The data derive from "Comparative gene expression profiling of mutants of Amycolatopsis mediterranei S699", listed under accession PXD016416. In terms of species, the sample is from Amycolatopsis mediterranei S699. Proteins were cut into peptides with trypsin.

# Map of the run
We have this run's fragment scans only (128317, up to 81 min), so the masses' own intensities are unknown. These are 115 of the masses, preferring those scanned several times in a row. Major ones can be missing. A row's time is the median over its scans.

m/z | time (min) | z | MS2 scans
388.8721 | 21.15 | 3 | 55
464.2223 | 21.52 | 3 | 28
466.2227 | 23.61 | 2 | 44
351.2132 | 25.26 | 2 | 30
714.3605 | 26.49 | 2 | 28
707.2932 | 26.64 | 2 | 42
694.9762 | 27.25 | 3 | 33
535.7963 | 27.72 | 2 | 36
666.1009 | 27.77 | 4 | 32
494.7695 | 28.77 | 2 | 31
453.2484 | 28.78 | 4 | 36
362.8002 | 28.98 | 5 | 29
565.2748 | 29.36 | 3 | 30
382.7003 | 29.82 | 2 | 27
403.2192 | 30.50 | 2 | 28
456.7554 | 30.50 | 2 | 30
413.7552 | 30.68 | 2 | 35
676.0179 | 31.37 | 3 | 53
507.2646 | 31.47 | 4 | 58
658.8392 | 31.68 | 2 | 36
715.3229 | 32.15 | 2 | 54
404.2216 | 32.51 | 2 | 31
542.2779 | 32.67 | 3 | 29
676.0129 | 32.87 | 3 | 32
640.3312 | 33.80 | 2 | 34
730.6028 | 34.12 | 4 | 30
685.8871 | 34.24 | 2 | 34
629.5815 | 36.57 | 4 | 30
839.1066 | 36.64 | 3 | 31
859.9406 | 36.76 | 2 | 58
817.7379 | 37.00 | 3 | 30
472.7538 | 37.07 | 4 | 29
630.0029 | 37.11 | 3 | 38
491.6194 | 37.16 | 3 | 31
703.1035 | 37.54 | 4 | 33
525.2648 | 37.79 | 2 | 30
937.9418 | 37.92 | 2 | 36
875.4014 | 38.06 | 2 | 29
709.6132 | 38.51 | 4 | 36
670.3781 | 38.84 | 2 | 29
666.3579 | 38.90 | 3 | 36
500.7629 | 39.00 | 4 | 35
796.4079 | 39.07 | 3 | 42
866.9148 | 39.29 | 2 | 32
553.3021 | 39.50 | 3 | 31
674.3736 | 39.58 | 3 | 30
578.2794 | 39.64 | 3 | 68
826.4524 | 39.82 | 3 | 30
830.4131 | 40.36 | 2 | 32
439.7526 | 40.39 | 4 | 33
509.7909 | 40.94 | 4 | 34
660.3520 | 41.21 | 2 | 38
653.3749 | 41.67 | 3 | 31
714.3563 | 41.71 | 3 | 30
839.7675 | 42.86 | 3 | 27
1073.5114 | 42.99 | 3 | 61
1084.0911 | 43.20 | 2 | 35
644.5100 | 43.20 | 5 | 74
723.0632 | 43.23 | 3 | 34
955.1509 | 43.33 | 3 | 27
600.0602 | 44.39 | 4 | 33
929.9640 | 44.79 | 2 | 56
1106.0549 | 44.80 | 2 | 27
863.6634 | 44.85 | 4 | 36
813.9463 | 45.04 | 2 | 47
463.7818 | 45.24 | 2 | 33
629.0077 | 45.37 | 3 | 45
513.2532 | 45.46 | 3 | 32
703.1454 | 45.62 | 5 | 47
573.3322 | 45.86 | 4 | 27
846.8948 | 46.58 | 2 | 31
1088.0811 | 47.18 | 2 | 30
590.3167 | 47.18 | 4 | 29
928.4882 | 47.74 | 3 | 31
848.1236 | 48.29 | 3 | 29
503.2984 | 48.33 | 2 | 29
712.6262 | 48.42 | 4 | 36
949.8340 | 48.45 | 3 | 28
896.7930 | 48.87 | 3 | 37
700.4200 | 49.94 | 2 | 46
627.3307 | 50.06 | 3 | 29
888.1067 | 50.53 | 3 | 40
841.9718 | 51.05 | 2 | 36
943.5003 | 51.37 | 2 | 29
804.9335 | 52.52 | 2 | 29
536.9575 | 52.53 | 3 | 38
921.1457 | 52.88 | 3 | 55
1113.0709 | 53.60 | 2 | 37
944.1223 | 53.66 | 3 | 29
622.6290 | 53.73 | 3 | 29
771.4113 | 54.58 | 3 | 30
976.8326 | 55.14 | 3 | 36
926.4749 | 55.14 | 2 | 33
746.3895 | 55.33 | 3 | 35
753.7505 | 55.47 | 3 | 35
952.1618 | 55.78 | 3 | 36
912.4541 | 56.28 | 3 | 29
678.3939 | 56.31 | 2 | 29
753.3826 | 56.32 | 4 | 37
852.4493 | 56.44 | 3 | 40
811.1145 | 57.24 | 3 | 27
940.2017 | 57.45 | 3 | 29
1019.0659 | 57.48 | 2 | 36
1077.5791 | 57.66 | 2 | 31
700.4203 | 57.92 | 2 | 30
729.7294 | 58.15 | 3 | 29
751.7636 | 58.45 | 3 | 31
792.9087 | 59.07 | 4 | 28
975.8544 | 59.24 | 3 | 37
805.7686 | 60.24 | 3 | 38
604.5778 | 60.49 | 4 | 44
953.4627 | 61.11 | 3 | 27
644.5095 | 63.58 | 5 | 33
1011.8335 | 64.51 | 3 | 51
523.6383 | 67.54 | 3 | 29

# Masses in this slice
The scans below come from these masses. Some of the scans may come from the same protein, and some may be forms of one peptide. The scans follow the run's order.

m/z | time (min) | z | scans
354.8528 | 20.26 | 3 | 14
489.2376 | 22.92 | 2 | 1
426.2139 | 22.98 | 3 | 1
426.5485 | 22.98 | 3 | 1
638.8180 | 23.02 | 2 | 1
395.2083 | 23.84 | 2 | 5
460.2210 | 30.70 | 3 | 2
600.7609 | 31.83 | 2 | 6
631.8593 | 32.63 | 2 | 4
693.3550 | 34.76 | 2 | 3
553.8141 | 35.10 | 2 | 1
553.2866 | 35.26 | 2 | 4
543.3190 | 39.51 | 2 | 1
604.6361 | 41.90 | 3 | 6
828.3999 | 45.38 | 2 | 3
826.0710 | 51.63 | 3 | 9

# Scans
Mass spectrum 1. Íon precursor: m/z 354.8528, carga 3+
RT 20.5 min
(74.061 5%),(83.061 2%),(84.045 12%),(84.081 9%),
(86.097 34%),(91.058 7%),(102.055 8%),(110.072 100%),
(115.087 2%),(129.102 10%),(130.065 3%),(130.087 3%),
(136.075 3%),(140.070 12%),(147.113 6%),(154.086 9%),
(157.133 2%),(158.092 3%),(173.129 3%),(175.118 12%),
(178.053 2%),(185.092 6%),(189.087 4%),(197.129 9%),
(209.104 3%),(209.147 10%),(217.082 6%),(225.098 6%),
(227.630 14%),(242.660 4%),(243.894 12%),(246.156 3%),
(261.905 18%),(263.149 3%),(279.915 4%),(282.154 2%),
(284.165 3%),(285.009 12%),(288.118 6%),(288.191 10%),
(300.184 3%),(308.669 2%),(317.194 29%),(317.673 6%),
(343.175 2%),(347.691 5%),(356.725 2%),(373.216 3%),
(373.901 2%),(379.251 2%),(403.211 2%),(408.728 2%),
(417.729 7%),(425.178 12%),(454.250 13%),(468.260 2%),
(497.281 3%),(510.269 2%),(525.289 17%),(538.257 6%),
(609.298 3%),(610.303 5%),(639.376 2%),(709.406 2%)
Explained peaks:
| m/z | ion |
|---|---|
| 175.118 | y1 +R |
| 246.156 | y2 +A |
| 317.194 | y3 +A |
| 454.250 | y4 +H |
| 227.630 | y4^2 |
| 525.289 | y5 +A |
| 263.149 | y5^2 |
| 709.406 | y7 +AI |
| 225.098 | b2 +HS |
| 425.178 | b4 +EA |
| 538.257 | b5 +I |
| 609.298 | b6 +A |
| 158.092 | y1-17 |
| 510.269 | a5 |
| 189.087 | SE-28 internal |
| 209.104 | AH internal |
| 217.082 | SE internal |
| 288.118 | SEA internal |
| 84.045 | immonium E-18 |
| 86.097 | immonium L/I |
| 102.055 | immonium E |
| 110.072 | immonium H |
First choice: HSEAIAHAAR
Probability correct: 99%
Source protein: Uncharacterized protein (RAM_00890, A0A9R0NQB4)

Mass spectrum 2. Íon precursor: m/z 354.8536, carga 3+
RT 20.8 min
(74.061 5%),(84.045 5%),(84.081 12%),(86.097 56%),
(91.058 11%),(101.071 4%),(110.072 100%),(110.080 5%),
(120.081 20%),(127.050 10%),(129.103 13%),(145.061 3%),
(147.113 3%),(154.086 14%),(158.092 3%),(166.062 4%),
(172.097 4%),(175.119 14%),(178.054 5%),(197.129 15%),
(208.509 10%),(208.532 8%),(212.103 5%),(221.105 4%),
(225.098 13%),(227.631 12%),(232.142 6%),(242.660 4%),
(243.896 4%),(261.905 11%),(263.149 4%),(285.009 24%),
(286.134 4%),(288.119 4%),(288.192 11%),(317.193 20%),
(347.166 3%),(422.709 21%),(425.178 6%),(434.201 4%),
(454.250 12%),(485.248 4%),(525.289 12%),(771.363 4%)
The same precursor as scan 1 and at about the same time. Recurring here: that scan's b2, b4, y1, y3, y4, y4^2, y5 and y5^2.
Explained peaks:
| m/z | ion |
|---|---|
| 175.119 | y1 +R |
| 317.193 | y3 +AA |
| 454.250 | y4 +H |
| 227.631 | y4^2 |
| 525.289 | y5 +A |
| 263.149 | y5^2 |
| 225.098 | b2 +HS |
| 425.178 | b4 +EA |
| 158.092 | y1-17 |
| 288.119 | SEA internal |
| 84.045 | immonium E-18 |
| 86.097 | immonium L/I |
| 110.072 | immonium H |
First choice: HSEAIAHAAR
Probability correct: 99%
Source protein: Uncharacterized protein (RAM_00890, A0A9R0NQB4)

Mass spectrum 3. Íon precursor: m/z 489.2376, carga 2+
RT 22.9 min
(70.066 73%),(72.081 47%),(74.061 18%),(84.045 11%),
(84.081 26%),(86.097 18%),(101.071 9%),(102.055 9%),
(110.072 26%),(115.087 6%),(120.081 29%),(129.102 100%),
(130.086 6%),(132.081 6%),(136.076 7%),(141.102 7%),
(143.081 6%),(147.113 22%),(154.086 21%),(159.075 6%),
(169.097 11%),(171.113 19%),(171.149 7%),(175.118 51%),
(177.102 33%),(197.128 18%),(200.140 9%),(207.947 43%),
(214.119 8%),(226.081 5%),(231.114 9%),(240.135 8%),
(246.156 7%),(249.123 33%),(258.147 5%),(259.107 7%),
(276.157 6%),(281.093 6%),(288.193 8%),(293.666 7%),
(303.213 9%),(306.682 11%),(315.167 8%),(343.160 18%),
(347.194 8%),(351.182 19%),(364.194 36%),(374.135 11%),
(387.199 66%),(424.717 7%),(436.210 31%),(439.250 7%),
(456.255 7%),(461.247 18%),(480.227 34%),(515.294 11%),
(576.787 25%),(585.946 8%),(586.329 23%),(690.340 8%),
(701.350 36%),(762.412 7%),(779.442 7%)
Explained peaks:
| m/z | ion |
|---|---|
| 175.118 | y1 +R |
| 387.199 | y3 +PD |
| 515.294 | y4 +K |
| 258.147 | y4^2 |
| 586.329 | y5 +A |
| 293.666 | y5^2 |
| 701.350 | y6 +D |
| 351.182 | y6^2 |
| 424.717 | y7^2 +F |
| 259.107 | b2-18 |
| 374.135 | b3-18 |
| 102.055 | a1 |
| 249.123 | a2 |
| 480.227 | precursor-18^2 |
| 315.167 | DAK internal |
| 70.066 | immonium P |
| 84.045 | immonium E-18 |
| 84.081 | immonium K-17 |
| 120.081 | immonium F |
First choice: EFDAKPDR
Probability correct: 95%
Source protein: Uncharacterized protein (RAM_00890, A0A9R0NQB4)

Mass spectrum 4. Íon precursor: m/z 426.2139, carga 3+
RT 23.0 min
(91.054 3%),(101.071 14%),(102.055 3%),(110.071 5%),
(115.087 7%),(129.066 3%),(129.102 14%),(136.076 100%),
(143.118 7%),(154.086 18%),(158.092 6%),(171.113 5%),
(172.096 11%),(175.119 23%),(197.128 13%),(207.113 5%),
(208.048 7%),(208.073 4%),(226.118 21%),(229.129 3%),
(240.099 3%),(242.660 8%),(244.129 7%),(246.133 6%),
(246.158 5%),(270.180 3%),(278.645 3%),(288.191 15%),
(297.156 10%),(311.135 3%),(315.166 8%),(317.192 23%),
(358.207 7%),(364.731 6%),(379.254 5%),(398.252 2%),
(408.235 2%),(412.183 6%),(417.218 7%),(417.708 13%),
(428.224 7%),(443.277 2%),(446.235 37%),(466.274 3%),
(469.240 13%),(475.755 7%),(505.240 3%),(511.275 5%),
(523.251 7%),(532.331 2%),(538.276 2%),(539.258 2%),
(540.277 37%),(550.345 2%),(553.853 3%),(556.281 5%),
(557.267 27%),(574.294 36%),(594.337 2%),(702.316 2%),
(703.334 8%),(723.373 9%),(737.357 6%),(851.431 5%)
Explained peaks:
| m/z | ion |
|---|---|
| 175.119 | y1 +R |
| 246.158 | y2 +A |
| 317.192 | y3 +A |
| 446.235 | y4 +E |
| 574.294 | y5 +Q |
| 737.357 | y6 +Y |
| 244.129 | b2 +KD |
| 469.240 | b4 +PQ |
| 540.277 | b5 +A |
| 703.334 | b6 +Y |
| 158.092 | y1-17 |
| 229.129 | y2-17 |
| 428.224 | y4-18 |
| 556.281 | y5-18 |
| 557.267 | y5-17 |
| 278.645 | y5-18^2 |
| 226.118 | b2-18 |
| 523.251 | b5-17 |
| 297.156 | PQA internal |
| 412.183 | DPQA internal |
| 101.071 | immonium Q |
| 102.055 | immonium E |
| 136.076 | immonium Y |
First choice: KDPQAYQEAAR
Probability correct: 99%
Source protein: Uncharacterized protein (RAM_00890, A0A9R0NQB4)
Likely also present: EGAAVQEQYKR (3+), giving y3 466.274, y4 594.337, y5 723.373, y6 851.431

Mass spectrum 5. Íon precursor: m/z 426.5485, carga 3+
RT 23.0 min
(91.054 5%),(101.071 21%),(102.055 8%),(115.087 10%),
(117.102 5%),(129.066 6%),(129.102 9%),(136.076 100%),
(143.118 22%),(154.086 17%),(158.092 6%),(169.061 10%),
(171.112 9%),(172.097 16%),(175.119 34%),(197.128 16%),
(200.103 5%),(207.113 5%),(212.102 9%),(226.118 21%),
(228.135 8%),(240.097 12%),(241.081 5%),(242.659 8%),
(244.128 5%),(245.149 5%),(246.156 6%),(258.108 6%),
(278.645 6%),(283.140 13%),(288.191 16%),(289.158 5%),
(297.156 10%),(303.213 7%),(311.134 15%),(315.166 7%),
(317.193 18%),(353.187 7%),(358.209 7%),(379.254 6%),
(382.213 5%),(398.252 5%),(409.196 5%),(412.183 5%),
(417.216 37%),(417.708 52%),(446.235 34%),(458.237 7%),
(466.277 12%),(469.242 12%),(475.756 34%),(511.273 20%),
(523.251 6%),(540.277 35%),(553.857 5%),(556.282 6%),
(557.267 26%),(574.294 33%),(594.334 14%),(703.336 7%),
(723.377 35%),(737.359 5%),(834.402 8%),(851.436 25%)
Explained peaks:
| m/z | ion |
|---|---|
| 175.119 | y1 +R |
| 246.156 | y2 +A |
| 317.193 | y3 +A |
| 446.235 | y4 +E |
| 574.294 | y5 +Q |
| 737.359 | y6 +Y |
| 244.128 | b2 +KD |
| 469.242 | b4 +PQ |
| 540.277 | b5 +A |
| 703.336 | b6 +Y |
| 158.092 | y1-17 |
| 556.282 | y5-18 |
| 557.267 | y5-17 |
| 278.645 | y5-18^2 |
| 226.118 | b2-18 |
| 523.251 | b5-17 |
| 297.156 | PQA internal |
| 412.183 | DPQA internal |
| 101.071 | immonium Q |
| 102.055 | immonium E |
| 136.076 | immonium Y |
First choice: KDPQAYQEAAR via the M+1 peak
Probability correct: 99%
Source protein: Uncharacterized protein (RAM_00890, A0A9R0NQB4)

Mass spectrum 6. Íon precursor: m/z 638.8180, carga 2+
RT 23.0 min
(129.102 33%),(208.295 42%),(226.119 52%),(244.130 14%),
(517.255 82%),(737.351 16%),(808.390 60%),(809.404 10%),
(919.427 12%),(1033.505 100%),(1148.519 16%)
Explained peaks:
| m/z | ion |
|---|---|
| 737.351 | y6 |
| 808.390 | y7 +A |
| 1033.505 | y9 +PQ |
| 517.255 | y9^2 |
| 1148.519 | y10 +D |
| 244.130 | b2 +KD |
| 919.427 | y8-17 |
| 226.119 | b2-18 |
First choice: KDPQAYQEAAR
Probability correct: 90%
Source protein: Uncharacterized protein (RAM_00890, A0A9R0NQB4)

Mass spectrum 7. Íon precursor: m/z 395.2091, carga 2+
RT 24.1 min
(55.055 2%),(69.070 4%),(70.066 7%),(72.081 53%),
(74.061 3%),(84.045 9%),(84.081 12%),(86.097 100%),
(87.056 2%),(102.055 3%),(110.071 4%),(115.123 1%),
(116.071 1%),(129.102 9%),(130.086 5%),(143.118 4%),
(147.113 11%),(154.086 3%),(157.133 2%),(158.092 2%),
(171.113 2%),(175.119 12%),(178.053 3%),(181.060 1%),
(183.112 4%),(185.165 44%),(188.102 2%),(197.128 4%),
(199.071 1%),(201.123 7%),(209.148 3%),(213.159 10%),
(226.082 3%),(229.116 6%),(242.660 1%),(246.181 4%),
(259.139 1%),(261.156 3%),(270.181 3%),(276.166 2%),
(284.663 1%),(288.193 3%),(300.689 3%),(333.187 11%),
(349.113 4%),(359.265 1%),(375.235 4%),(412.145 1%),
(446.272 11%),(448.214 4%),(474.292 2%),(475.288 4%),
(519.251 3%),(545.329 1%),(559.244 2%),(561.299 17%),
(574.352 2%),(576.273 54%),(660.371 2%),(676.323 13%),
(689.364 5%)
Explained peaks:
| m/z | ion |
|---|---|
| 175.119 | y1 +R |
| 276.166 | y2 +T |
| 375.235 | y3 +V |
| 446.272 | y4 +A |
| 561.299 | y5 +D |
| 676.323 | y6 +D |
| 229.116 | b2 +ID |
| 158.092 | y1-17 |
| 259.139 | y2-17 |
| 201.123 | a2 |
| 143.118 | AV-28 internal |
| 171.113 | AV internal |
| 72.081 | immonium V |
| 74.061 | immonium T |
| 86.097 | immonium L/I |
First choice: IDDAVTR
Probability correct: 98%
Source protein: Beta-glucosidase (RAM_38915, A0A9R0P4S3)

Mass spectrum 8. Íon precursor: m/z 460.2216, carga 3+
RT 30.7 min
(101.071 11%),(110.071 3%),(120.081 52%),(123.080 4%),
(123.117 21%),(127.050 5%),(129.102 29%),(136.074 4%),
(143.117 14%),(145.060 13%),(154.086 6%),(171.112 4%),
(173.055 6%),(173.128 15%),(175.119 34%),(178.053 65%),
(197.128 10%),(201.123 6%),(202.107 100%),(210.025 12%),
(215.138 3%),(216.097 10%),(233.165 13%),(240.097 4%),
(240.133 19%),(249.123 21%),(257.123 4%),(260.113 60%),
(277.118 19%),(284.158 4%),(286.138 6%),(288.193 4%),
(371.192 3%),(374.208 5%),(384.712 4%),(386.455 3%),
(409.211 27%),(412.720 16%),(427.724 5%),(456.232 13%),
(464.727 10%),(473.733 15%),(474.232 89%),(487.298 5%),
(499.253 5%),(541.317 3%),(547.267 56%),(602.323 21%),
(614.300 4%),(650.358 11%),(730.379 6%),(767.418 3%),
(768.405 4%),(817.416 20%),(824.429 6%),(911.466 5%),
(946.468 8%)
Explained peaks:
| m/z | ion |
|---|---|
| 175.119 | y1 +R |
| 474.232 | y4 +PSD |
| 602.323 | y5 +K |
| 730.379 | y6 +Q |
| 817.416 | y7 +S |
| 409.211 | y7^2 |
| 946.468 | y8 +E |
| 473.733 | y8^2 |
| 547.267 | y9^2 +F |
| 173.055 | b2 +DG |
| 286.138 | b3 +L |
| 464.727 | y8-18^2 |
| 145.060 | a2 |
| 101.071 | immonium Q |
| 120.081 | immonium F |
First choice: DGLFESQKPSDR
Probability correct: 90%
Source protein: Beta-glucosidase (RAM_38915, A0A9R0P4S3)

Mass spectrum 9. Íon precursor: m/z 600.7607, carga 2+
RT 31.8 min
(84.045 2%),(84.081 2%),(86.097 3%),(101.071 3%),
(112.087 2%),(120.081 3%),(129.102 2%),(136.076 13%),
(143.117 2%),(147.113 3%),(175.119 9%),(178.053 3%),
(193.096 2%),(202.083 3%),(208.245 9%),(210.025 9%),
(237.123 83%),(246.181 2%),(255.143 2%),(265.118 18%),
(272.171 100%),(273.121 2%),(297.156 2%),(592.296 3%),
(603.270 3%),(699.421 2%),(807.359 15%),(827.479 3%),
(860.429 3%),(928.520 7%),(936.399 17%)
Explained peaks:
| m/z | ion |
|---|---|
| 175.119 | y1 +R |
| 272.171 | y2 +P |
| 603.270 | y5 +SED |
| 807.359 | y7 +GF |
| 936.399 | y8 +E |
| 265.118 | b2 +TY |
| 255.143 | y2-17 |
| 237.123 | a2 |
| 84.045 | immonium E-18 |
| 112.087 | immonium R-17 |
| 120.081 | immonium F |
| 136.076 | immonium Y |
First choice: TYEGFSEDPR
Probability correct: 99%
Source protein: Beta-glucosidase (RAM_38915, A0A9R0P4S3)

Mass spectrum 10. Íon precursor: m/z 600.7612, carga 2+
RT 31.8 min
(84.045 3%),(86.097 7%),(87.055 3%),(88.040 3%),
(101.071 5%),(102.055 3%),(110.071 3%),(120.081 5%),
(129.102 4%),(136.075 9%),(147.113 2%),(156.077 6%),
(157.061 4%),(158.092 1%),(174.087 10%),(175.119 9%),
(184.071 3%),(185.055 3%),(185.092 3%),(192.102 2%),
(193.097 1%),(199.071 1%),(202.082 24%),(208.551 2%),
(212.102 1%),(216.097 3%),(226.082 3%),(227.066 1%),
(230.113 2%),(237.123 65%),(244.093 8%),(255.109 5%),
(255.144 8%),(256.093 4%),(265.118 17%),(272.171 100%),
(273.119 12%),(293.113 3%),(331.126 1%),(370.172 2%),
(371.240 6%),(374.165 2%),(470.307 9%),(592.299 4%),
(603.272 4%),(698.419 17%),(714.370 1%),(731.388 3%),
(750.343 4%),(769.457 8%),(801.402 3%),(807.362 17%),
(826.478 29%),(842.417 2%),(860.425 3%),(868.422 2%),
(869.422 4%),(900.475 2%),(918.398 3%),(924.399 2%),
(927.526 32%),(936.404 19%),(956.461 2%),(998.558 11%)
Same precursor as scan 9 and at about the same time. Recurring here: that scan's b2, y1, y2, y5, y7 and y8.
Explained peaks:
| m/z | ion |
|---|---|
| 175.119 | y1 +R |
| 272.171 | y2 +P |
| 603.272 | y5 +SED |
| 750.343 | y6 +F |
| 807.362 | y7 +G |
| 936.404 | y8 +E |
| 265.118 | b2 +TY |
| 158.092 | y1-17 |
| 255.144 | y2-17 |
| 370.172 | y3-17 |
| 918.398 | y8-18 |
| 237.123 | a2 |
| 293.113 | YE internal |
| 84.045 | immonium E-18 |
| 88.040 | immonium D |
| 102.055 | immonium E |
| 120.081 | immonium F |
| 136.075 | immonium Y |
First choice: TYEGFSEDPR
Probability correct: 99%
Source protein: Beta-glucosidase (RAM_38915, A0A9R0P4S3)
Likely also present: NSATGAVEVVPR (2+), giving b2 202.082, b3 273.119, y3 371.240, b4 374.165, y4 470.307, y6 698.419, y7 769.457, y8 826.478, y9 927.526, y10 998.558

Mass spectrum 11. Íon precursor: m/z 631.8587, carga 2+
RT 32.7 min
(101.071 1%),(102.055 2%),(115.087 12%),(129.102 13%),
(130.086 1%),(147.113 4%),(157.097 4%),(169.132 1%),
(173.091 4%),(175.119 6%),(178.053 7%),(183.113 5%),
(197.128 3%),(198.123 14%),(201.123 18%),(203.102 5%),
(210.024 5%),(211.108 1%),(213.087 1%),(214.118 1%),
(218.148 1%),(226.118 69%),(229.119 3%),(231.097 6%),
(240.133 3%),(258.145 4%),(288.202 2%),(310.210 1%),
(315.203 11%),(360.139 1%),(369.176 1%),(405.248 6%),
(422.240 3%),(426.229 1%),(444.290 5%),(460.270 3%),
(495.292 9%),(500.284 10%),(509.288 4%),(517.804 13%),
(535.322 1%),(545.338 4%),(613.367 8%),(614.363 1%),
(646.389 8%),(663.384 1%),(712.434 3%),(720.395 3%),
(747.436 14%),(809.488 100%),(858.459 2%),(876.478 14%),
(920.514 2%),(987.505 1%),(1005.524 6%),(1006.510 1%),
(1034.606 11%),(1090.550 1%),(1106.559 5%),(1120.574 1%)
Explained peaks:
| m/z | ion |
|---|---|
| 147.113 | y1 +K |
| 218.148 | y2 +A |
| 315.203 | y3 +P |
| 500.284 | y5 +GQ |
| 613.367 | y6 +I |
| 712.434 | y7 +V |
| 809.488 | y8 +P |
| 405.248 | y8^2 |
| 1034.606 | y10 +PQ |
| 517.804 | y10^2 |
| 229.119 | b2 +EV |
| 129.102 | y1-18 |
| 130.086 | y1-17 |
| 920.514 | y9-17 |
| 509.288 | y10-17^2 |
| 211.108 | b2-18 |
| 102.055 | a1 |
| 201.123 | a2 |
| 169.132 | VP-28 internal |
| 197.128 | VP internal |
| 198.123 | PQ-28 internal |
| 226.118 | PQ internal |
| 422.240 | VPQP internal |
| 495.292 | PVIGQ internal |
| 535.322 | PQPVI internal |
| 101.071 | immonium Q |
First choice: EVPQPVIGQPAK
Probability correct: 99%
Source protein: Beta-glucosidase (RAM_38915, A0A9R0P4S3)

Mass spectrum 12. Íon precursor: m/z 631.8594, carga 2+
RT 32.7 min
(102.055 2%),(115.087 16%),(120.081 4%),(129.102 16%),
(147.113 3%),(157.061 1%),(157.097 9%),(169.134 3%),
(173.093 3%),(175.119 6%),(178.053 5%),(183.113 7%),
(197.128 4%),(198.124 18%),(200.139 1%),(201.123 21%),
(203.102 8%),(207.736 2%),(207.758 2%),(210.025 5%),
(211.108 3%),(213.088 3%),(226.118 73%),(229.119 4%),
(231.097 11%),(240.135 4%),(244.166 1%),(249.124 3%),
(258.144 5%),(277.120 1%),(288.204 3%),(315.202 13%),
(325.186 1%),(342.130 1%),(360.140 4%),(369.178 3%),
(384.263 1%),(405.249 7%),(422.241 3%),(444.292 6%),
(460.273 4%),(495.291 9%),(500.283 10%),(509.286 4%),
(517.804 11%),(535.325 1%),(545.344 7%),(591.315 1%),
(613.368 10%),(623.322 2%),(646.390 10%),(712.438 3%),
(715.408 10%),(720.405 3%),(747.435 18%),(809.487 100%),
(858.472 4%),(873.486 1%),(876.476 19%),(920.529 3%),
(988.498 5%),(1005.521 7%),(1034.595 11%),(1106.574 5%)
Same precursor as scan 11 and at about the same time. Shared peaks include scan 11's y3, y5, y6, y7, y8, y8^2, y10 and y10^2.
Explained peaks:
| m/z | ion |
|---|---|
| 147.113 | y1 +K |
| 315.202 | y3 +PA |
| 500.283 | y5 +GQ |
| 613.368 | y6 +I |
| 712.438 | y7 +V |
| 809.487 | y8 +P |
| 405.249 | y8^2 |
| 1034.595 | y10 +PQ |
| 517.804 | y10^2 |
| 229.119 | b2 +EV |
| 129.102 | y1-18 |
| 200.139 | y2-18 |
| 920.529 | y9-17 |
| 509.286 | y10-17^2 |
| 211.108 | b2-18 |
| 102.055 | a1 |
| 201.123 | a2 |
| 325.186 | VPQ internal |
| 422.241 | VPQP internal |
| 495.291 | PVIGQ internal |
| 535.325 | PQPVI internal |
First choice: EVPQPVIGQPAK
Probability correct: 99%
Source protein: Beta-glucosidase (RAM_38915, A0A9R0P4S3)

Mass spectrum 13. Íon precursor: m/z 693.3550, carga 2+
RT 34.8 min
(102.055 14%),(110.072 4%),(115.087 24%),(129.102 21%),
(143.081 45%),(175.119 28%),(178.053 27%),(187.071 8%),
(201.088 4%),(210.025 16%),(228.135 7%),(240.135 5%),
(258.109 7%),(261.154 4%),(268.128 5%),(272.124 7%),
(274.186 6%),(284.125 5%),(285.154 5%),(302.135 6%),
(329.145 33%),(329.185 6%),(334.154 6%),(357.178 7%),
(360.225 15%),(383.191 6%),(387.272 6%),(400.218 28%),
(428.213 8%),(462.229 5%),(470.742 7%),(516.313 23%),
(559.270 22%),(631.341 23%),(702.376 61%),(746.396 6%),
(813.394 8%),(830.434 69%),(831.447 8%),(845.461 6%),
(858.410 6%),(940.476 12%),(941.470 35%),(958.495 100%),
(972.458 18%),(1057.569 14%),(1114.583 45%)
Explained peaks:
| m/z | ion |
|---|---|
| 175.119 | y1 +R |
| 274.186 | y2 +V |
| 387.272 | y3 +L |
| 516.313 | y4 +E |
| 631.341 | y5 +D |
| 702.376 | y6 +A |
| 830.434 | y7 +Q |
| 958.495 | y8 +Q |
| 1057.569 | y9 +V |
| 1114.583 | y10 +G |
| 143.081 | b2 +AA |
| 272.124 | b3 +E |
| 329.145 | b4 +G |
| 428.213 | b5 +V |
| 940.476 | y8-18 |
| 941.470 | y8-17 |
| 470.742 | y8-18^2 |
| 115.087 | a2 |
| 400.218 | a5 |
| 187.071 | EG internal |
| 201.088 | AE internal |
| 228.135 | VQ internal |
| 258.109 | AEG internal |
| 285.154 | GVQ internal |
| 357.178 | AEGV internal |
| 102.055 | immonium E |
First choice: AAEGVQQADELVR
Probability correct: 99%
Source protein: Uncharacterized protein (RAM_00890, A0A9R0NQB4)

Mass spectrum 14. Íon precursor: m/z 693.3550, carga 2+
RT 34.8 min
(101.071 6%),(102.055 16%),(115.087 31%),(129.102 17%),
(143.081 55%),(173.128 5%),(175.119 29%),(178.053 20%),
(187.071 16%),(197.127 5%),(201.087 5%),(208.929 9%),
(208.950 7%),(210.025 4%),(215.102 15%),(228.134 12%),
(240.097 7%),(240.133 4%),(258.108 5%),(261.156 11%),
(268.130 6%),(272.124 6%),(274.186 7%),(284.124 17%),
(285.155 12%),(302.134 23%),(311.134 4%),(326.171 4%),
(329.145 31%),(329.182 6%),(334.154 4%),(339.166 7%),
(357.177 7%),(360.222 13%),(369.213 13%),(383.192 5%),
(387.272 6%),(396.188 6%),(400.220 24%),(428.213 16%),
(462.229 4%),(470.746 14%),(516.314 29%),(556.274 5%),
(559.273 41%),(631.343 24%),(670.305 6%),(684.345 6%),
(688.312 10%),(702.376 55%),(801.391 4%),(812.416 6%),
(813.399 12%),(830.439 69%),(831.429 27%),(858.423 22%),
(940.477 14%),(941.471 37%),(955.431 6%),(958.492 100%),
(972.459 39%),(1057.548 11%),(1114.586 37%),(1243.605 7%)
The same precursor as scan 13 and at about the same time. Recurring here: that scan's y3, y4, y5, y6, y7, y8, y9 and y10.
Explained peaks:
| m/z | ion |
|---|---|
| 175.119 | y1 +R |
| 274.186 | y2 +V |
| 387.272 | y3 +L |
| 516.314 | y4 +E |
| 631.343 | y5 +D |
| 702.376 | y6 +A |
| 830.439 | y7 +Q |
| 958.492 | y8 +Q |
| 1057.548 | y9 +V |
| 1114.586 | y10 +G |
| 143.081 | b2 +AA |
| 272.124 | b3 +E |
| 329.145 | b4 +G |
| 428.213 | b5 +V |
| 556.274 | b6 +Q |
| 812.416 | y7-18 |
| 813.399 | y7-17 |
| 940.477 | y8-18 |
| 941.471 | y8-17 |
| 470.746 | y8-18^2 |
| 311.134 | b4-18 |
| 115.087 | a2 |
| 400.220 | a5 |
| 187.071 | EG internal |
| 201.087 | AE internal |
| 228.134 | VQ internal |
| 240.097 | AEG-18 internal |
| 258.108 | AEG internal |
| 285.155 | GVQ internal |
| 357.177 | AEGV internal |
| 101.071 | immonium Q |
| 102.055 | immonium E |
First choice: AAEGVQQADELVR
Probability correct: 99%
Source protein: Uncharacterized protein (RAM_00890, A0A9R0NQB4)
Likely also present: VDSINGLEPDEAK (2+), giving b2 215.102, b3 302.134, y5 559.273, y6 688.312, y8 858.423, y9 972.459

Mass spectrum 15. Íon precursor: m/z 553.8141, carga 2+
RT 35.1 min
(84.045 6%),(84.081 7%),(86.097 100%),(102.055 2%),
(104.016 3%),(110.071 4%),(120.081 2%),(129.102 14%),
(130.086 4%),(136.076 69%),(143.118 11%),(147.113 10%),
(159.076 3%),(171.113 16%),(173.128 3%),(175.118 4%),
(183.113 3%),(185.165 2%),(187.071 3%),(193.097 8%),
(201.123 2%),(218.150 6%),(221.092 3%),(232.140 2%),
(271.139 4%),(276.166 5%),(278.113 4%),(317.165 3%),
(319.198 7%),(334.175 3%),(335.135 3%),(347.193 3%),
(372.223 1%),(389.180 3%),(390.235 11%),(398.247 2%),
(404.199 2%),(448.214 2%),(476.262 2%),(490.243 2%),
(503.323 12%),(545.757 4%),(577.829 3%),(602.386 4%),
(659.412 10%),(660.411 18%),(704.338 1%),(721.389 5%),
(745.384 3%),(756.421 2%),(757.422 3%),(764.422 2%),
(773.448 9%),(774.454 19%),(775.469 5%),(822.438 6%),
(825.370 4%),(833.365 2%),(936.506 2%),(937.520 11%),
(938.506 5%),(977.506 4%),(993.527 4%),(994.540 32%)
Explained peaks:
| m/z | ion |
|---|---|
| 147.113 | y1 +K |
| 218.150 | y2 +A |
| 319.198 | y3 +T |
| 390.235 | y4 +A |
| 503.323 | y5 +I |
| 602.386 | y6 +V |
| 659.412 | y7 +G |
| 773.448 | y8 +N |
| 936.506 | y9 +Y |
| 993.527 | y10 +G |
| 171.113 | b2 +IG |
| 334.175 | b3 +Y |
| 448.214 | b4 +N |
| 129.102 | y1-18 |
| 130.086 | y1-17 |
| 201.123 | y2-17 |
| 372.223 | y4-18 |
| 756.421 | y8-17 |
| 143.118 | a2 |
| 193.097 | GY-28 internal |
| 221.092 | GY internal |
| 271.139 | NGV internal |
| 278.113 | YN internal |
| 335.135 | GYN internal |
| 84.081 | immonium K-17 |
| 86.097 | immonium L/I |
| 136.076 | immonium Y |
First choice: IGYNGVIATAK
Probability correct: 99%
Source protein: Beta-glucosidase (RAM_38915, A0A9R0P4S3)

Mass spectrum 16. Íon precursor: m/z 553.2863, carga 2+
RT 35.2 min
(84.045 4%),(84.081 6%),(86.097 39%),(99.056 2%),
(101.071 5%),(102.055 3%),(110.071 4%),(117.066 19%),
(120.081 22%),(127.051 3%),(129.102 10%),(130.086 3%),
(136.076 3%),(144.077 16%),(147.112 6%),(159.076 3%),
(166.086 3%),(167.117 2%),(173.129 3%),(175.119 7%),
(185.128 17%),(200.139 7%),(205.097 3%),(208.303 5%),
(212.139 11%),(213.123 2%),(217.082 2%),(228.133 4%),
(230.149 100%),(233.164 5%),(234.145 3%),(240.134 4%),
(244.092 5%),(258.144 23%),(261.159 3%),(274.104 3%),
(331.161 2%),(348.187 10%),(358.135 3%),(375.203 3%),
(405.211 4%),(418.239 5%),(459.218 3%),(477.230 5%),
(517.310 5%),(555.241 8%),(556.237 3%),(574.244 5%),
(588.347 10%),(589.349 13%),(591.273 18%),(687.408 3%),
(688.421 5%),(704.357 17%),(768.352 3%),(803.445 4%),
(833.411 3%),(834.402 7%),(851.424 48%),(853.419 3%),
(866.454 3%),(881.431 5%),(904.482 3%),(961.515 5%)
Explained peaks: nothing assigned
First choice: unassigned

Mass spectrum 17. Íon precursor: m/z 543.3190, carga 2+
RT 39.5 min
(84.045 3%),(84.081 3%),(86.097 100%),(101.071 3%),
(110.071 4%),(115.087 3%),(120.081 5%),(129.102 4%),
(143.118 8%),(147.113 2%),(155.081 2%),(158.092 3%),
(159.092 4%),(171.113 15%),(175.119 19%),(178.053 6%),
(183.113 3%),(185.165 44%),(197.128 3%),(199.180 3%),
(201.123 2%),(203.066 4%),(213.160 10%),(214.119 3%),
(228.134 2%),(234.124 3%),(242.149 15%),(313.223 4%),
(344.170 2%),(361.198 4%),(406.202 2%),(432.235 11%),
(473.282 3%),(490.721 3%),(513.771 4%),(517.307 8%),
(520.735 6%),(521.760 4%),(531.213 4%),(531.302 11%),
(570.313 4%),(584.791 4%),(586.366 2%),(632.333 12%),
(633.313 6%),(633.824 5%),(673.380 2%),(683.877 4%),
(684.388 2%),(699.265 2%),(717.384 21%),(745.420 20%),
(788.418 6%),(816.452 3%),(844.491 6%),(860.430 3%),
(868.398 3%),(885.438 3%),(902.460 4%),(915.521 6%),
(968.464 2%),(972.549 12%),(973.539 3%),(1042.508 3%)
Explained peaks:
| m/z | ion |
|---|---|
| 175.119 | y1 +R |
| 517.307 | y4 +TLQ |
| 632.333 | y5 +D |
| 745.420 | y6 +L |
| 844.491 | y7 +V |
| 915.521 | y8 +A |
| 972.549 | y9 +G |
| 171.113 | b2 +IG |
| 242.149 | b3 +A |
| 158.092 | y1-17 |
| 143.118 | a2 |
| 185.165 | VL-28 internal |
| 213.160 | VL internal |
| 228.134 | GAV internal |
| 84.045 | immonium Q-17 |
| 86.097 | immonium L/I |
| 101.071 | immonium Q |
First choice: IGAVLDTLQR
Probability correct: 99%
Source protein: Uncharacterized protein (RAM_00890, A0A9R0NQB4)

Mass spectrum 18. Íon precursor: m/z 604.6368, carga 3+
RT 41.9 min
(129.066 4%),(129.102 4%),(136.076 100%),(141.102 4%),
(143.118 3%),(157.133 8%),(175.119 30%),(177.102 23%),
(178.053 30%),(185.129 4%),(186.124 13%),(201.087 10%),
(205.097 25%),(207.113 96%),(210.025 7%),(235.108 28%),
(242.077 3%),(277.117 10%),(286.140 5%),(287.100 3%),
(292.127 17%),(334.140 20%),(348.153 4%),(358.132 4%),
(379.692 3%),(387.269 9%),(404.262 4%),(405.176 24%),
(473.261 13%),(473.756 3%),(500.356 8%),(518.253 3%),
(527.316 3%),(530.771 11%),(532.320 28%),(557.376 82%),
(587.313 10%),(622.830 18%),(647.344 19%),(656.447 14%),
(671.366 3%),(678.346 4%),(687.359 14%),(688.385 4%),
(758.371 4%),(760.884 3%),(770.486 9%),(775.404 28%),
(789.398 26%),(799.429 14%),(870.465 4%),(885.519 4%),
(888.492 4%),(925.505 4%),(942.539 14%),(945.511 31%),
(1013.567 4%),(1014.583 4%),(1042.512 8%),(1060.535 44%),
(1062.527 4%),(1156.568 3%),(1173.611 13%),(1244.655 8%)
Explained peaks:
| m/z | ion |
|---|---|
| 175.119 | y1 +R |
| 404.262 | y3 +TK |
| 532.320 | y5 +GA |
| 647.344 | y6 +D |
| 775.404 | y7 +Q |
| 888.492 | y8 +L |
| 945.511 | y9 +G |
| 473.261 | y9^2 |
| 1060.535 | y10 +D |
| 530.771 | y10^2 |
| 1173.611 | y11 +I |
| 587.313 | y11^2 |
| 1244.655 | y12 +A |
| 622.830 | y12^2 |
| 687.359 | y13^2 +E |
| 760.884 | y14^2 +F |
| 789.398 | y15^2 +G |
| 235.108 | b2 +AY |
| 292.127 | b3 +G |
| 758.371 | y7-17 |
| 379.692 | y7-17^2 |
| 870.465 | y8-18 |
| 1042.512 | y10-18 |
| 678.346 | y13-18^2 |
| 207.113 | a2 |
| 129.066 | GA internal |
| 157.133 | AI-28 internal |
| 177.102 | GF-28 internal |
| 185.129 | AI internal |
| 201.087 | EA internal |
| 205.097 | GF internal |
| 277.117 | FE internal |
| 286.140 | IDG internal |
| 334.140 | GFE internal |
| 348.153 | FEA internal |
| 405.176 | GFEA internal |
| 136.076 | immonium Y |
First choice: AYGFEAIDGLQDGATKR
Probability correct: 99%
Source protein: Beta-glucosidase (RAM_38915, A0A9R0P4S3)

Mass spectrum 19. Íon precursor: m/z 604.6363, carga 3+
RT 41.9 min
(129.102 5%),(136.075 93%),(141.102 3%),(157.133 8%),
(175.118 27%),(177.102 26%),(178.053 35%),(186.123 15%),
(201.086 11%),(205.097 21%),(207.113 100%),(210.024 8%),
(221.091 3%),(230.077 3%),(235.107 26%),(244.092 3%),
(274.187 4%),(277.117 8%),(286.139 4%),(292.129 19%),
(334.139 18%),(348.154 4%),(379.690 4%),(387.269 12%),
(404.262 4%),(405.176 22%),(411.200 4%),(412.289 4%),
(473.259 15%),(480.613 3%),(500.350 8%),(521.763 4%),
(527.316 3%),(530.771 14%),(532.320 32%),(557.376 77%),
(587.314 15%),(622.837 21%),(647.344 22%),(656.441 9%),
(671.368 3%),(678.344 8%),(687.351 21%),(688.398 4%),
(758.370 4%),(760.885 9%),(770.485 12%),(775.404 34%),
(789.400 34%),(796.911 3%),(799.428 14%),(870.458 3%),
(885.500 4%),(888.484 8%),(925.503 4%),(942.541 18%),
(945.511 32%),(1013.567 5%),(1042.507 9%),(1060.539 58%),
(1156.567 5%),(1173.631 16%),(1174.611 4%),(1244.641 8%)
The same precursor as scan 18 and at about the same time. The peaks in common include scan 18's y10, y10^2, y11, y11^2, y12^2, y13^2, y14^2 and y15^2.
Explained peaks:
| m/z | ion |
|---|---|
| 175.118 | y1 +R |
| 404.262 | y3 +TK |
| 532.320 | y5 +GA |
| 647.344 | y6 +D |
| 775.404 | y7 +Q |
| 888.484 | y8 +L |
| 945.511 | y9 +G |
| 473.259 | y9^2 |
| 1060.539 | y10 +D |
| 530.771 | y10^2 |
| 1173.631 | y11 +I |
| 587.314 | y11^2 |
| 622.837 | y12^2 +A |
| 687.351 | y13^2 +E |
| 760.885 | y14^2 +F |
| 789.400 | y15^2 +G |
| 235.107 | b2 +AY |
| 292.129 | b3 +G |
| 758.370 | y7-17 |
| 379.690 | y7-17^2 |
| 521.763 | y10-18^2 |
| 678.344 | y13-18^2 |
| 207.113 | a2 |
| 177.102 | GF-28 internal |
| 201.086 | EA internal |
| 205.097 | GF internal |
| 221.091 | YG internal |
| 244.092 | QD internal |
| 277.117 | FE internal |
| 286.139 | IDG internal |
| 334.139 | GFE internal |
| 348.154 | FEA internal |
| 405.176 | GFEA internal |
| 136.075 | immonium Y |
First choice: AYGFEAIDGLQDGATKR
Probability correct: 99%
Source protein: Beta-glucosidase (RAM_38915, A0A9R0P4S3)

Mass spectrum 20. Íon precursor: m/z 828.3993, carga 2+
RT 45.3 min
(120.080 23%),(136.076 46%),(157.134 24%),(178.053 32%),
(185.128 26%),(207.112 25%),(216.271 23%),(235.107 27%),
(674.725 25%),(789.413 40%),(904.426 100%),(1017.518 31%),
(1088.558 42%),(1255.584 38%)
Against scan 19, this peptide measures about 156.10 Da lighter. Recurring here: scan 19's b2. Moved by the same mass: that scan's y9 to 789.413 (y8 here), y10 to 904.426 (y9 here), y11 to 1017.518 (y10 here).
Explained peaks:
| m/z | ion |
|---|---|
| 789.413 | y8 |
| 904.426 | y9 +D |
| 1017.518 | y10 +I |
| 1088.558 | y11 +A |
| 235.107 | b2 +AY |
| 207.112 | a2 |
| 157.134 | AI-28 internal |
| 185.128 | AI internal |
| 120.080 | immonium F |
| 136.076 | immonium Y |
First choice: AYGFEAIDGLQDGATK
Probability correct: 90%
Source protein: Beta-glucosidase (RAM_38915, A0A9R0P4S3)

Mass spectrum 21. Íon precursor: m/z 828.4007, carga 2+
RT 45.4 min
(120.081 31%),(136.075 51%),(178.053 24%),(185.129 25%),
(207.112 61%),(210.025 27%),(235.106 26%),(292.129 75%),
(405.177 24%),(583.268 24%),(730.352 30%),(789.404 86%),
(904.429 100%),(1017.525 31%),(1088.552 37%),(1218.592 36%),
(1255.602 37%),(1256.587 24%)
The same precursor as scan 20 and at about the same time. Recurring here: scan 20's b2, y8, y9, y10 and y11.
Explained peaks:
| m/z | ion |
|---|---|
| 789.404 | y8 |
| 904.429 | y9 +D |
| 1017.525 | y10 +I |
| 1088.552 | y11 +A |
| 235.106 | b2 +AY |
| 292.129 | b3 +G |
| 207.112 | a2 |
| 185.129 | AI internal |
| 405.177 | GFEA internal |
| 120.081 | immonium F |
| 136.075 | immonium Y |
First choice: AYGFEAIDGLQDGATK
Probability correct: 90%
Source protein: Beta-glucosidase (RAM_38915, A0A9R0P4S3)

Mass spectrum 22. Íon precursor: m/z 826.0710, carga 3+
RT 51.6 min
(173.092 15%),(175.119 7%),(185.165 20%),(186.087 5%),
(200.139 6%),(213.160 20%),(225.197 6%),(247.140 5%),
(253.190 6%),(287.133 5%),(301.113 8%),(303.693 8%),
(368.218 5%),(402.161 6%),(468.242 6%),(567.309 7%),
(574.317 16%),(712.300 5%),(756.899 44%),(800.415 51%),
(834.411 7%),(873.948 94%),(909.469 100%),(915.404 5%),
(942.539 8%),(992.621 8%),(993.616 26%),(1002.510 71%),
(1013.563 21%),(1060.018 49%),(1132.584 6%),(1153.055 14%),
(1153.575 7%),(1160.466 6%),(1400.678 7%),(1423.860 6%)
Explained peaks:
| m/z | ion |
|---|---|
| 175.119 | y1 +R |
| 574.317 | y4 +RWG |
| 756.899 | y13^2 |
| 800.415 | y14^2 +S |
| 873.948 | y15^2 +F |
| 909.469 | y16^2 +A |
| 1002.510 | y17^2 +W |
| 1060.018 | y18^2 +D |
| 173.092 | b2 +AT |
| 915.404 | y7-17 |
| 712.300 | b7-18 |
| 186.087 | GQ internal |
| 287.133 | TGQ internal |
| 301.113 | GQD internal |
| 402.161 | TGQD internal |
First choice: ATGQDWAFSPTLAVVQDDRWGR
Probability correct: 90%
Source protein: Beta-glucosidase (RAM_38915, A0A9R0P4S3)

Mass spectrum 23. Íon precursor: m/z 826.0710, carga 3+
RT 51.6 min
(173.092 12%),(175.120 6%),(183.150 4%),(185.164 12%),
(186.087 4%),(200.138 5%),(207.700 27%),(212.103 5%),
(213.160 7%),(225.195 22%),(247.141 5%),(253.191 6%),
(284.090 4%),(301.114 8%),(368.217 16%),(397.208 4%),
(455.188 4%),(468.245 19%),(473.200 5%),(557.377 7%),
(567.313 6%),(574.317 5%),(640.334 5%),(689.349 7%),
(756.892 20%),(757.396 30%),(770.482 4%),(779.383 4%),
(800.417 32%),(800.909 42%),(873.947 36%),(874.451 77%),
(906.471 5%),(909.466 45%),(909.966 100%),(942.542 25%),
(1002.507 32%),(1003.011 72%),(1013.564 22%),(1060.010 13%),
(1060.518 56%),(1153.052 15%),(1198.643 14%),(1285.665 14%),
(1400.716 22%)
The same precursor as scan 22 and at about the same time. The peaks in common include scan 22's y1, y4, y13^2, y14^2, y15^2, y16^2, y17^2 and y18^2.
Explained peaks:
| m/z | ion |
|---|---|
| 175.120 | y1 +R |
| 574.317 | y4 +RWG |
| 689.349 | y5 +D |
| 756.892 | y13^2 |
| 800.417 | y14^2 +S |
| 873.947 | y15^2 +F |
| 909.466 | y16^2 +A |
| 1002.507 | y17^2 +W |
| 1060.010 | y18^2 +D |
| 173.092 | b2 +AT |
| 473.200 | b5 +GQD |
| 212.103 | b3-18 |
| 455.188 | b5-18 |
| 301.114 | GQD internal |
| 757.396 | y13^2 13C |
| 1003.011 | y17^2 13C |
First choice: ATGQDWAFSPTLAVVQDDRWGR
Probability correct: 90%
Source protein: Beta-glucosidase (RAM_38915, A0A9R0P4S3)

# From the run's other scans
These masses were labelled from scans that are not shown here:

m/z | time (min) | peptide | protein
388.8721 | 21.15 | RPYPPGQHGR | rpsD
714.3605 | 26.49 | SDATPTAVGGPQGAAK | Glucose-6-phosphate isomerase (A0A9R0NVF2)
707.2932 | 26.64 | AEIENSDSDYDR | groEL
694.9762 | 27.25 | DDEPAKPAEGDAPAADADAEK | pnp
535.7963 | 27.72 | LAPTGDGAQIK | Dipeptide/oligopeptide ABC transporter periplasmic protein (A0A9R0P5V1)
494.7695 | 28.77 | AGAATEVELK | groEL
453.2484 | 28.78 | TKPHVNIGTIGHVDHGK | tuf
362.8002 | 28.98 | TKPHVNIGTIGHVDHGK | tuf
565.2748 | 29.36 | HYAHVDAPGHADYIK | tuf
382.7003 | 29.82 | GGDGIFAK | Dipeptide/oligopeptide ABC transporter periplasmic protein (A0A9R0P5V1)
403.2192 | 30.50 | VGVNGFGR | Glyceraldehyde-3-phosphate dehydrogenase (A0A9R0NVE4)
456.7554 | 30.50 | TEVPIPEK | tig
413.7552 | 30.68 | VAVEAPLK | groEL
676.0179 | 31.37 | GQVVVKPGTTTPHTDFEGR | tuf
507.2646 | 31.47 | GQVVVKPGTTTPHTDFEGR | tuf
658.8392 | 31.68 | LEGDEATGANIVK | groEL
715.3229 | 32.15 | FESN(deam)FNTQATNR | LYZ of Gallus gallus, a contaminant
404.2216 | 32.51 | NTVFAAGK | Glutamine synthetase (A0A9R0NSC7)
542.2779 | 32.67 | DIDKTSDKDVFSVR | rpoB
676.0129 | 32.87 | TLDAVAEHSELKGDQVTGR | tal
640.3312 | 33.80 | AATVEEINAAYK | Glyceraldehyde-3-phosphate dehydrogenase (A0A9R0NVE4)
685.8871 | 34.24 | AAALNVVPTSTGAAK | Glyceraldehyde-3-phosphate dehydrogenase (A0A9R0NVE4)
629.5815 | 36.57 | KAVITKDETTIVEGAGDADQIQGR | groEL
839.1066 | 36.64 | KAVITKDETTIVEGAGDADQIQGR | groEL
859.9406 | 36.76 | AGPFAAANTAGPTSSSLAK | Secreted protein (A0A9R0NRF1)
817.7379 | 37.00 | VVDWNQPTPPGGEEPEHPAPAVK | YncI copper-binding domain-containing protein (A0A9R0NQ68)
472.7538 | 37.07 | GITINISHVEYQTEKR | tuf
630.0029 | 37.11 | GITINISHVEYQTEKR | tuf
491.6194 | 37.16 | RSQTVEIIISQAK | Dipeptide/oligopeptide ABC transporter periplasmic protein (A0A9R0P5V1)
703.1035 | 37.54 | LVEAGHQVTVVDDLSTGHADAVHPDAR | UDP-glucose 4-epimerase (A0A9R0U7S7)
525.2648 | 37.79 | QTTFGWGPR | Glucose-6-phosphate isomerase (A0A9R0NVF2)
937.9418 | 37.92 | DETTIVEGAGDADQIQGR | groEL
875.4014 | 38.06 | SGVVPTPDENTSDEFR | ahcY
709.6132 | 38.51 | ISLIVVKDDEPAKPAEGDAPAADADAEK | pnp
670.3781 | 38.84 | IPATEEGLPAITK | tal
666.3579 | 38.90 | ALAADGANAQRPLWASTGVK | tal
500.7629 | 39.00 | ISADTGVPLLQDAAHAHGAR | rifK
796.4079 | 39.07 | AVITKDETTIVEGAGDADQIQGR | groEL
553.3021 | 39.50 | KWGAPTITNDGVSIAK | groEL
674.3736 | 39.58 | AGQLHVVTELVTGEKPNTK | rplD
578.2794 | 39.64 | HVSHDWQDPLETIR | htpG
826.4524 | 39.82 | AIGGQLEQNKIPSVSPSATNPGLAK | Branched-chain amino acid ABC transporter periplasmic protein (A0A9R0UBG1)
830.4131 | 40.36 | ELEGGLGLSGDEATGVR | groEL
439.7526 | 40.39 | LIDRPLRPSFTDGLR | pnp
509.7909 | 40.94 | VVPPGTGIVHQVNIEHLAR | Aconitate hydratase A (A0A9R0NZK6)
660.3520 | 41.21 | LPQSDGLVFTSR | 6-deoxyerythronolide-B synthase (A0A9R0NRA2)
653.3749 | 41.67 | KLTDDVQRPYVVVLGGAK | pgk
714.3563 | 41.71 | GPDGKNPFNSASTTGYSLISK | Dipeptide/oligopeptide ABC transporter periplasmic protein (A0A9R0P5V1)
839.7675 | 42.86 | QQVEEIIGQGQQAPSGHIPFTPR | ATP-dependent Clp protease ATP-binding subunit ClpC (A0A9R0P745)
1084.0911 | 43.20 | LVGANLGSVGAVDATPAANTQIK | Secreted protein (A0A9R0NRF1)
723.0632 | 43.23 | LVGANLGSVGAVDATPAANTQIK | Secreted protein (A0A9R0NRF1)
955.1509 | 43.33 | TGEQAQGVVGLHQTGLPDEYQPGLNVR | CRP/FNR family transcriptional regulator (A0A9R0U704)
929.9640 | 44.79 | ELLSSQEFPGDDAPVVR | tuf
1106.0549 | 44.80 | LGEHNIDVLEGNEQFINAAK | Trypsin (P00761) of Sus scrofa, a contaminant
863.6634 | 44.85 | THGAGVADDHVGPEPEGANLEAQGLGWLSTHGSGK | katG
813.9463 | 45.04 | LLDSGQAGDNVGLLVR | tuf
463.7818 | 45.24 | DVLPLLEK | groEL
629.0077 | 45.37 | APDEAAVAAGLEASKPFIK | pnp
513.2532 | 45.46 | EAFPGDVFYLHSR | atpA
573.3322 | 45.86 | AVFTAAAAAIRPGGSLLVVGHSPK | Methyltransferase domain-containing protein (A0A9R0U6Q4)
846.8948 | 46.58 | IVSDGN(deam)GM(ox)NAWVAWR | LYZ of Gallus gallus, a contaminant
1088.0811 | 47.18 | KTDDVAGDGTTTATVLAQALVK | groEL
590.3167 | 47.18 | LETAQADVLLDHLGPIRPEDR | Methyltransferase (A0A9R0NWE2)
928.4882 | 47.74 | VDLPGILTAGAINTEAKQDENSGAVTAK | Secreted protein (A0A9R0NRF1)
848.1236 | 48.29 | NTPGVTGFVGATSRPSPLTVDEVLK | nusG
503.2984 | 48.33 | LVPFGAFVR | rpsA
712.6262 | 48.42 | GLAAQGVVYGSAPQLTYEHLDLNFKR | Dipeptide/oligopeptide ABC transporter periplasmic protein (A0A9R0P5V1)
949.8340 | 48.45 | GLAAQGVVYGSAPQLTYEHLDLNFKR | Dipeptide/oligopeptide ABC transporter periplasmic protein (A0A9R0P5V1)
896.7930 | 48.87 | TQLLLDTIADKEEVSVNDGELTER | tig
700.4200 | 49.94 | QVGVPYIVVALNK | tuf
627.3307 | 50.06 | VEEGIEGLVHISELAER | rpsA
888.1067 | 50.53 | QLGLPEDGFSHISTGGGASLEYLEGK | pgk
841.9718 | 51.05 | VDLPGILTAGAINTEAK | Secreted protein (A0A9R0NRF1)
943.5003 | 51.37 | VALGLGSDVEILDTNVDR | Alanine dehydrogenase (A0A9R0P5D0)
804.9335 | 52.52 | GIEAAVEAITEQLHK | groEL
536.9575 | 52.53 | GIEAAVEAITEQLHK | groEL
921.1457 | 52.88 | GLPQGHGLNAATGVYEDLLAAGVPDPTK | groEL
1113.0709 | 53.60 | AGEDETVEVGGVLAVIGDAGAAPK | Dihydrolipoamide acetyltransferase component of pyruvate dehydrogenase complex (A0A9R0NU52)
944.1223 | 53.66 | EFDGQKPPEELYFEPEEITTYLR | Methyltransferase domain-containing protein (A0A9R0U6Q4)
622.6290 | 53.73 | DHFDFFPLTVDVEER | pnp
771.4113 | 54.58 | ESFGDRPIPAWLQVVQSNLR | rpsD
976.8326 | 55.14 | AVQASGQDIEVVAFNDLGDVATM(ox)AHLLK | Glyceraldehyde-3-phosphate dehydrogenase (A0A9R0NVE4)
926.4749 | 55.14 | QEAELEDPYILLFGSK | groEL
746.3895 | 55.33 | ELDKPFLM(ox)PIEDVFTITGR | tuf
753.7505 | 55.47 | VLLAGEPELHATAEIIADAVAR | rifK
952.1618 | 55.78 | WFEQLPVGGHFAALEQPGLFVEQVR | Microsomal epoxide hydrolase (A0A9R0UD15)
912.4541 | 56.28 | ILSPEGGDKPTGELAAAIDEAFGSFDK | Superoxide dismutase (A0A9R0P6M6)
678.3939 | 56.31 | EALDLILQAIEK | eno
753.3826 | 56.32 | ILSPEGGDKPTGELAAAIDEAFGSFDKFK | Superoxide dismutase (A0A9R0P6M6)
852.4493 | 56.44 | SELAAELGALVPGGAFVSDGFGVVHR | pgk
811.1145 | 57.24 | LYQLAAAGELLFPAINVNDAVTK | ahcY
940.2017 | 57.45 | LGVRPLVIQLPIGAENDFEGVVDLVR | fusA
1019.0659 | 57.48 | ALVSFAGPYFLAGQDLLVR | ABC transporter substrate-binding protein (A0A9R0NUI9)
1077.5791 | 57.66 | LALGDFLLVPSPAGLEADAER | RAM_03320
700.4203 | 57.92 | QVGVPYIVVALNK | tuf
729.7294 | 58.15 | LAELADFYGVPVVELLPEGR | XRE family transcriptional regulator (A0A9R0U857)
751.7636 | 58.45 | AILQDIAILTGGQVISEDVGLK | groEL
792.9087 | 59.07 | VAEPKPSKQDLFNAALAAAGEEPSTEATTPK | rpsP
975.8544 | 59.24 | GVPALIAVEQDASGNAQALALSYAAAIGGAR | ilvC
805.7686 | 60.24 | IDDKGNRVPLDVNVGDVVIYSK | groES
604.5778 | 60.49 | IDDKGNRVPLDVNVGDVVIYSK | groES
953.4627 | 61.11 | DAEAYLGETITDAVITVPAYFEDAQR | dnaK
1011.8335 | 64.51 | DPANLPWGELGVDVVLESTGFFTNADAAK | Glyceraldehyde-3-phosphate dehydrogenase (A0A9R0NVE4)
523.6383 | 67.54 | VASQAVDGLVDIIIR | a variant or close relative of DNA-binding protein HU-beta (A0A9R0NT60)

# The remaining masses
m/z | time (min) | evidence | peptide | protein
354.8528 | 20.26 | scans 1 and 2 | HSEAIAHAAR | Uncharacterized protein (A0A9R0NQB4)
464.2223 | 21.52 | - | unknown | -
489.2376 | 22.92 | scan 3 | EFDAKPDR | Uncharacterized protein (A0A9R0NQB4)
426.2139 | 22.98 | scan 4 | KDPQAYQEAAR | Uncharacterized protein (A0A9R0NQB4)
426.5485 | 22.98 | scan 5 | KDPQAYQEAAR via the M+1 peak | Uncharacterized protein (A0A9R0NQB4)
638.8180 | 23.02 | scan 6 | KDPQAYQEAAR | Uncharacterized protein (A0A9R0NQB4)
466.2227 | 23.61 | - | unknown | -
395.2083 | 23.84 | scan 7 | IDDAVTR | Beta-glucosidase (A0A9R0P4S3)
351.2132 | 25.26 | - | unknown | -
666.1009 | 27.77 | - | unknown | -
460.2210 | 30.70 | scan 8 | DGLFESQKPSDR | Beta-glucosidase (A0A9R0P4S3)
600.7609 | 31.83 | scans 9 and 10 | TYEGFSEDPR | Beta-glucosidase (A0A9R0P4S3)
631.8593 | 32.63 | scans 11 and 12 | EVPQPVIGQPAK | Beta-glucosidase (A0A9R0P4S3)
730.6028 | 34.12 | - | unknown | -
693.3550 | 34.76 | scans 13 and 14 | AAEGVQQADELVR | Uncharacterized protein (A0A9R0NQB4)
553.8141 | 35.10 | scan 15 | IGYNGVIATAK | Beta-glucosidase (A0A9R0P4S3)
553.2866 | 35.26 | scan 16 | unknown | -
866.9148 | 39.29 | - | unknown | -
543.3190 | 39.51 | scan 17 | IGAVLDTLQR | Uncharacterized protein (A0A9R0NQB4)
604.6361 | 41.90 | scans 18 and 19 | AYGFEAIDGLQDGATKR | Beta-glucosidase (A0A9R0P4S3)
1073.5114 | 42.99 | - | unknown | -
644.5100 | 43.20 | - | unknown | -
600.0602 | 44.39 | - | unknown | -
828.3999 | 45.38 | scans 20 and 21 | AYGFEAIDGLQDGATK | Beta-glucosidase (A0A9R0P4S3)
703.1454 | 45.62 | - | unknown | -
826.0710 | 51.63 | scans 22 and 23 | ATGQDWAFSPTLAVVQDDRWGR | Beta-glucosidase (A0A9R0P4S3)
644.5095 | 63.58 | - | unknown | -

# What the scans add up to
- Scans 1, 2, 3, 4, 5, 6, 13, 14 and 17: 5 peptides of Uncharacterized protein (RAM_00890, A0A9R0NQB4). These scans cover residues 58-67, 225-234, 257-264, 295-307 and 362-372 of its 429 residues.
- Scans 7, 8, 9, 10, 11, 12, 15, 18, 19, 20, 21, 22 and 23: 8 peptides of Beta-glucosidase (RAM_38915, A0A9R0P4S3). These scans cover residues 18-29, 187-218, 222-249, 388-394 and 402-413 of its 862 residues.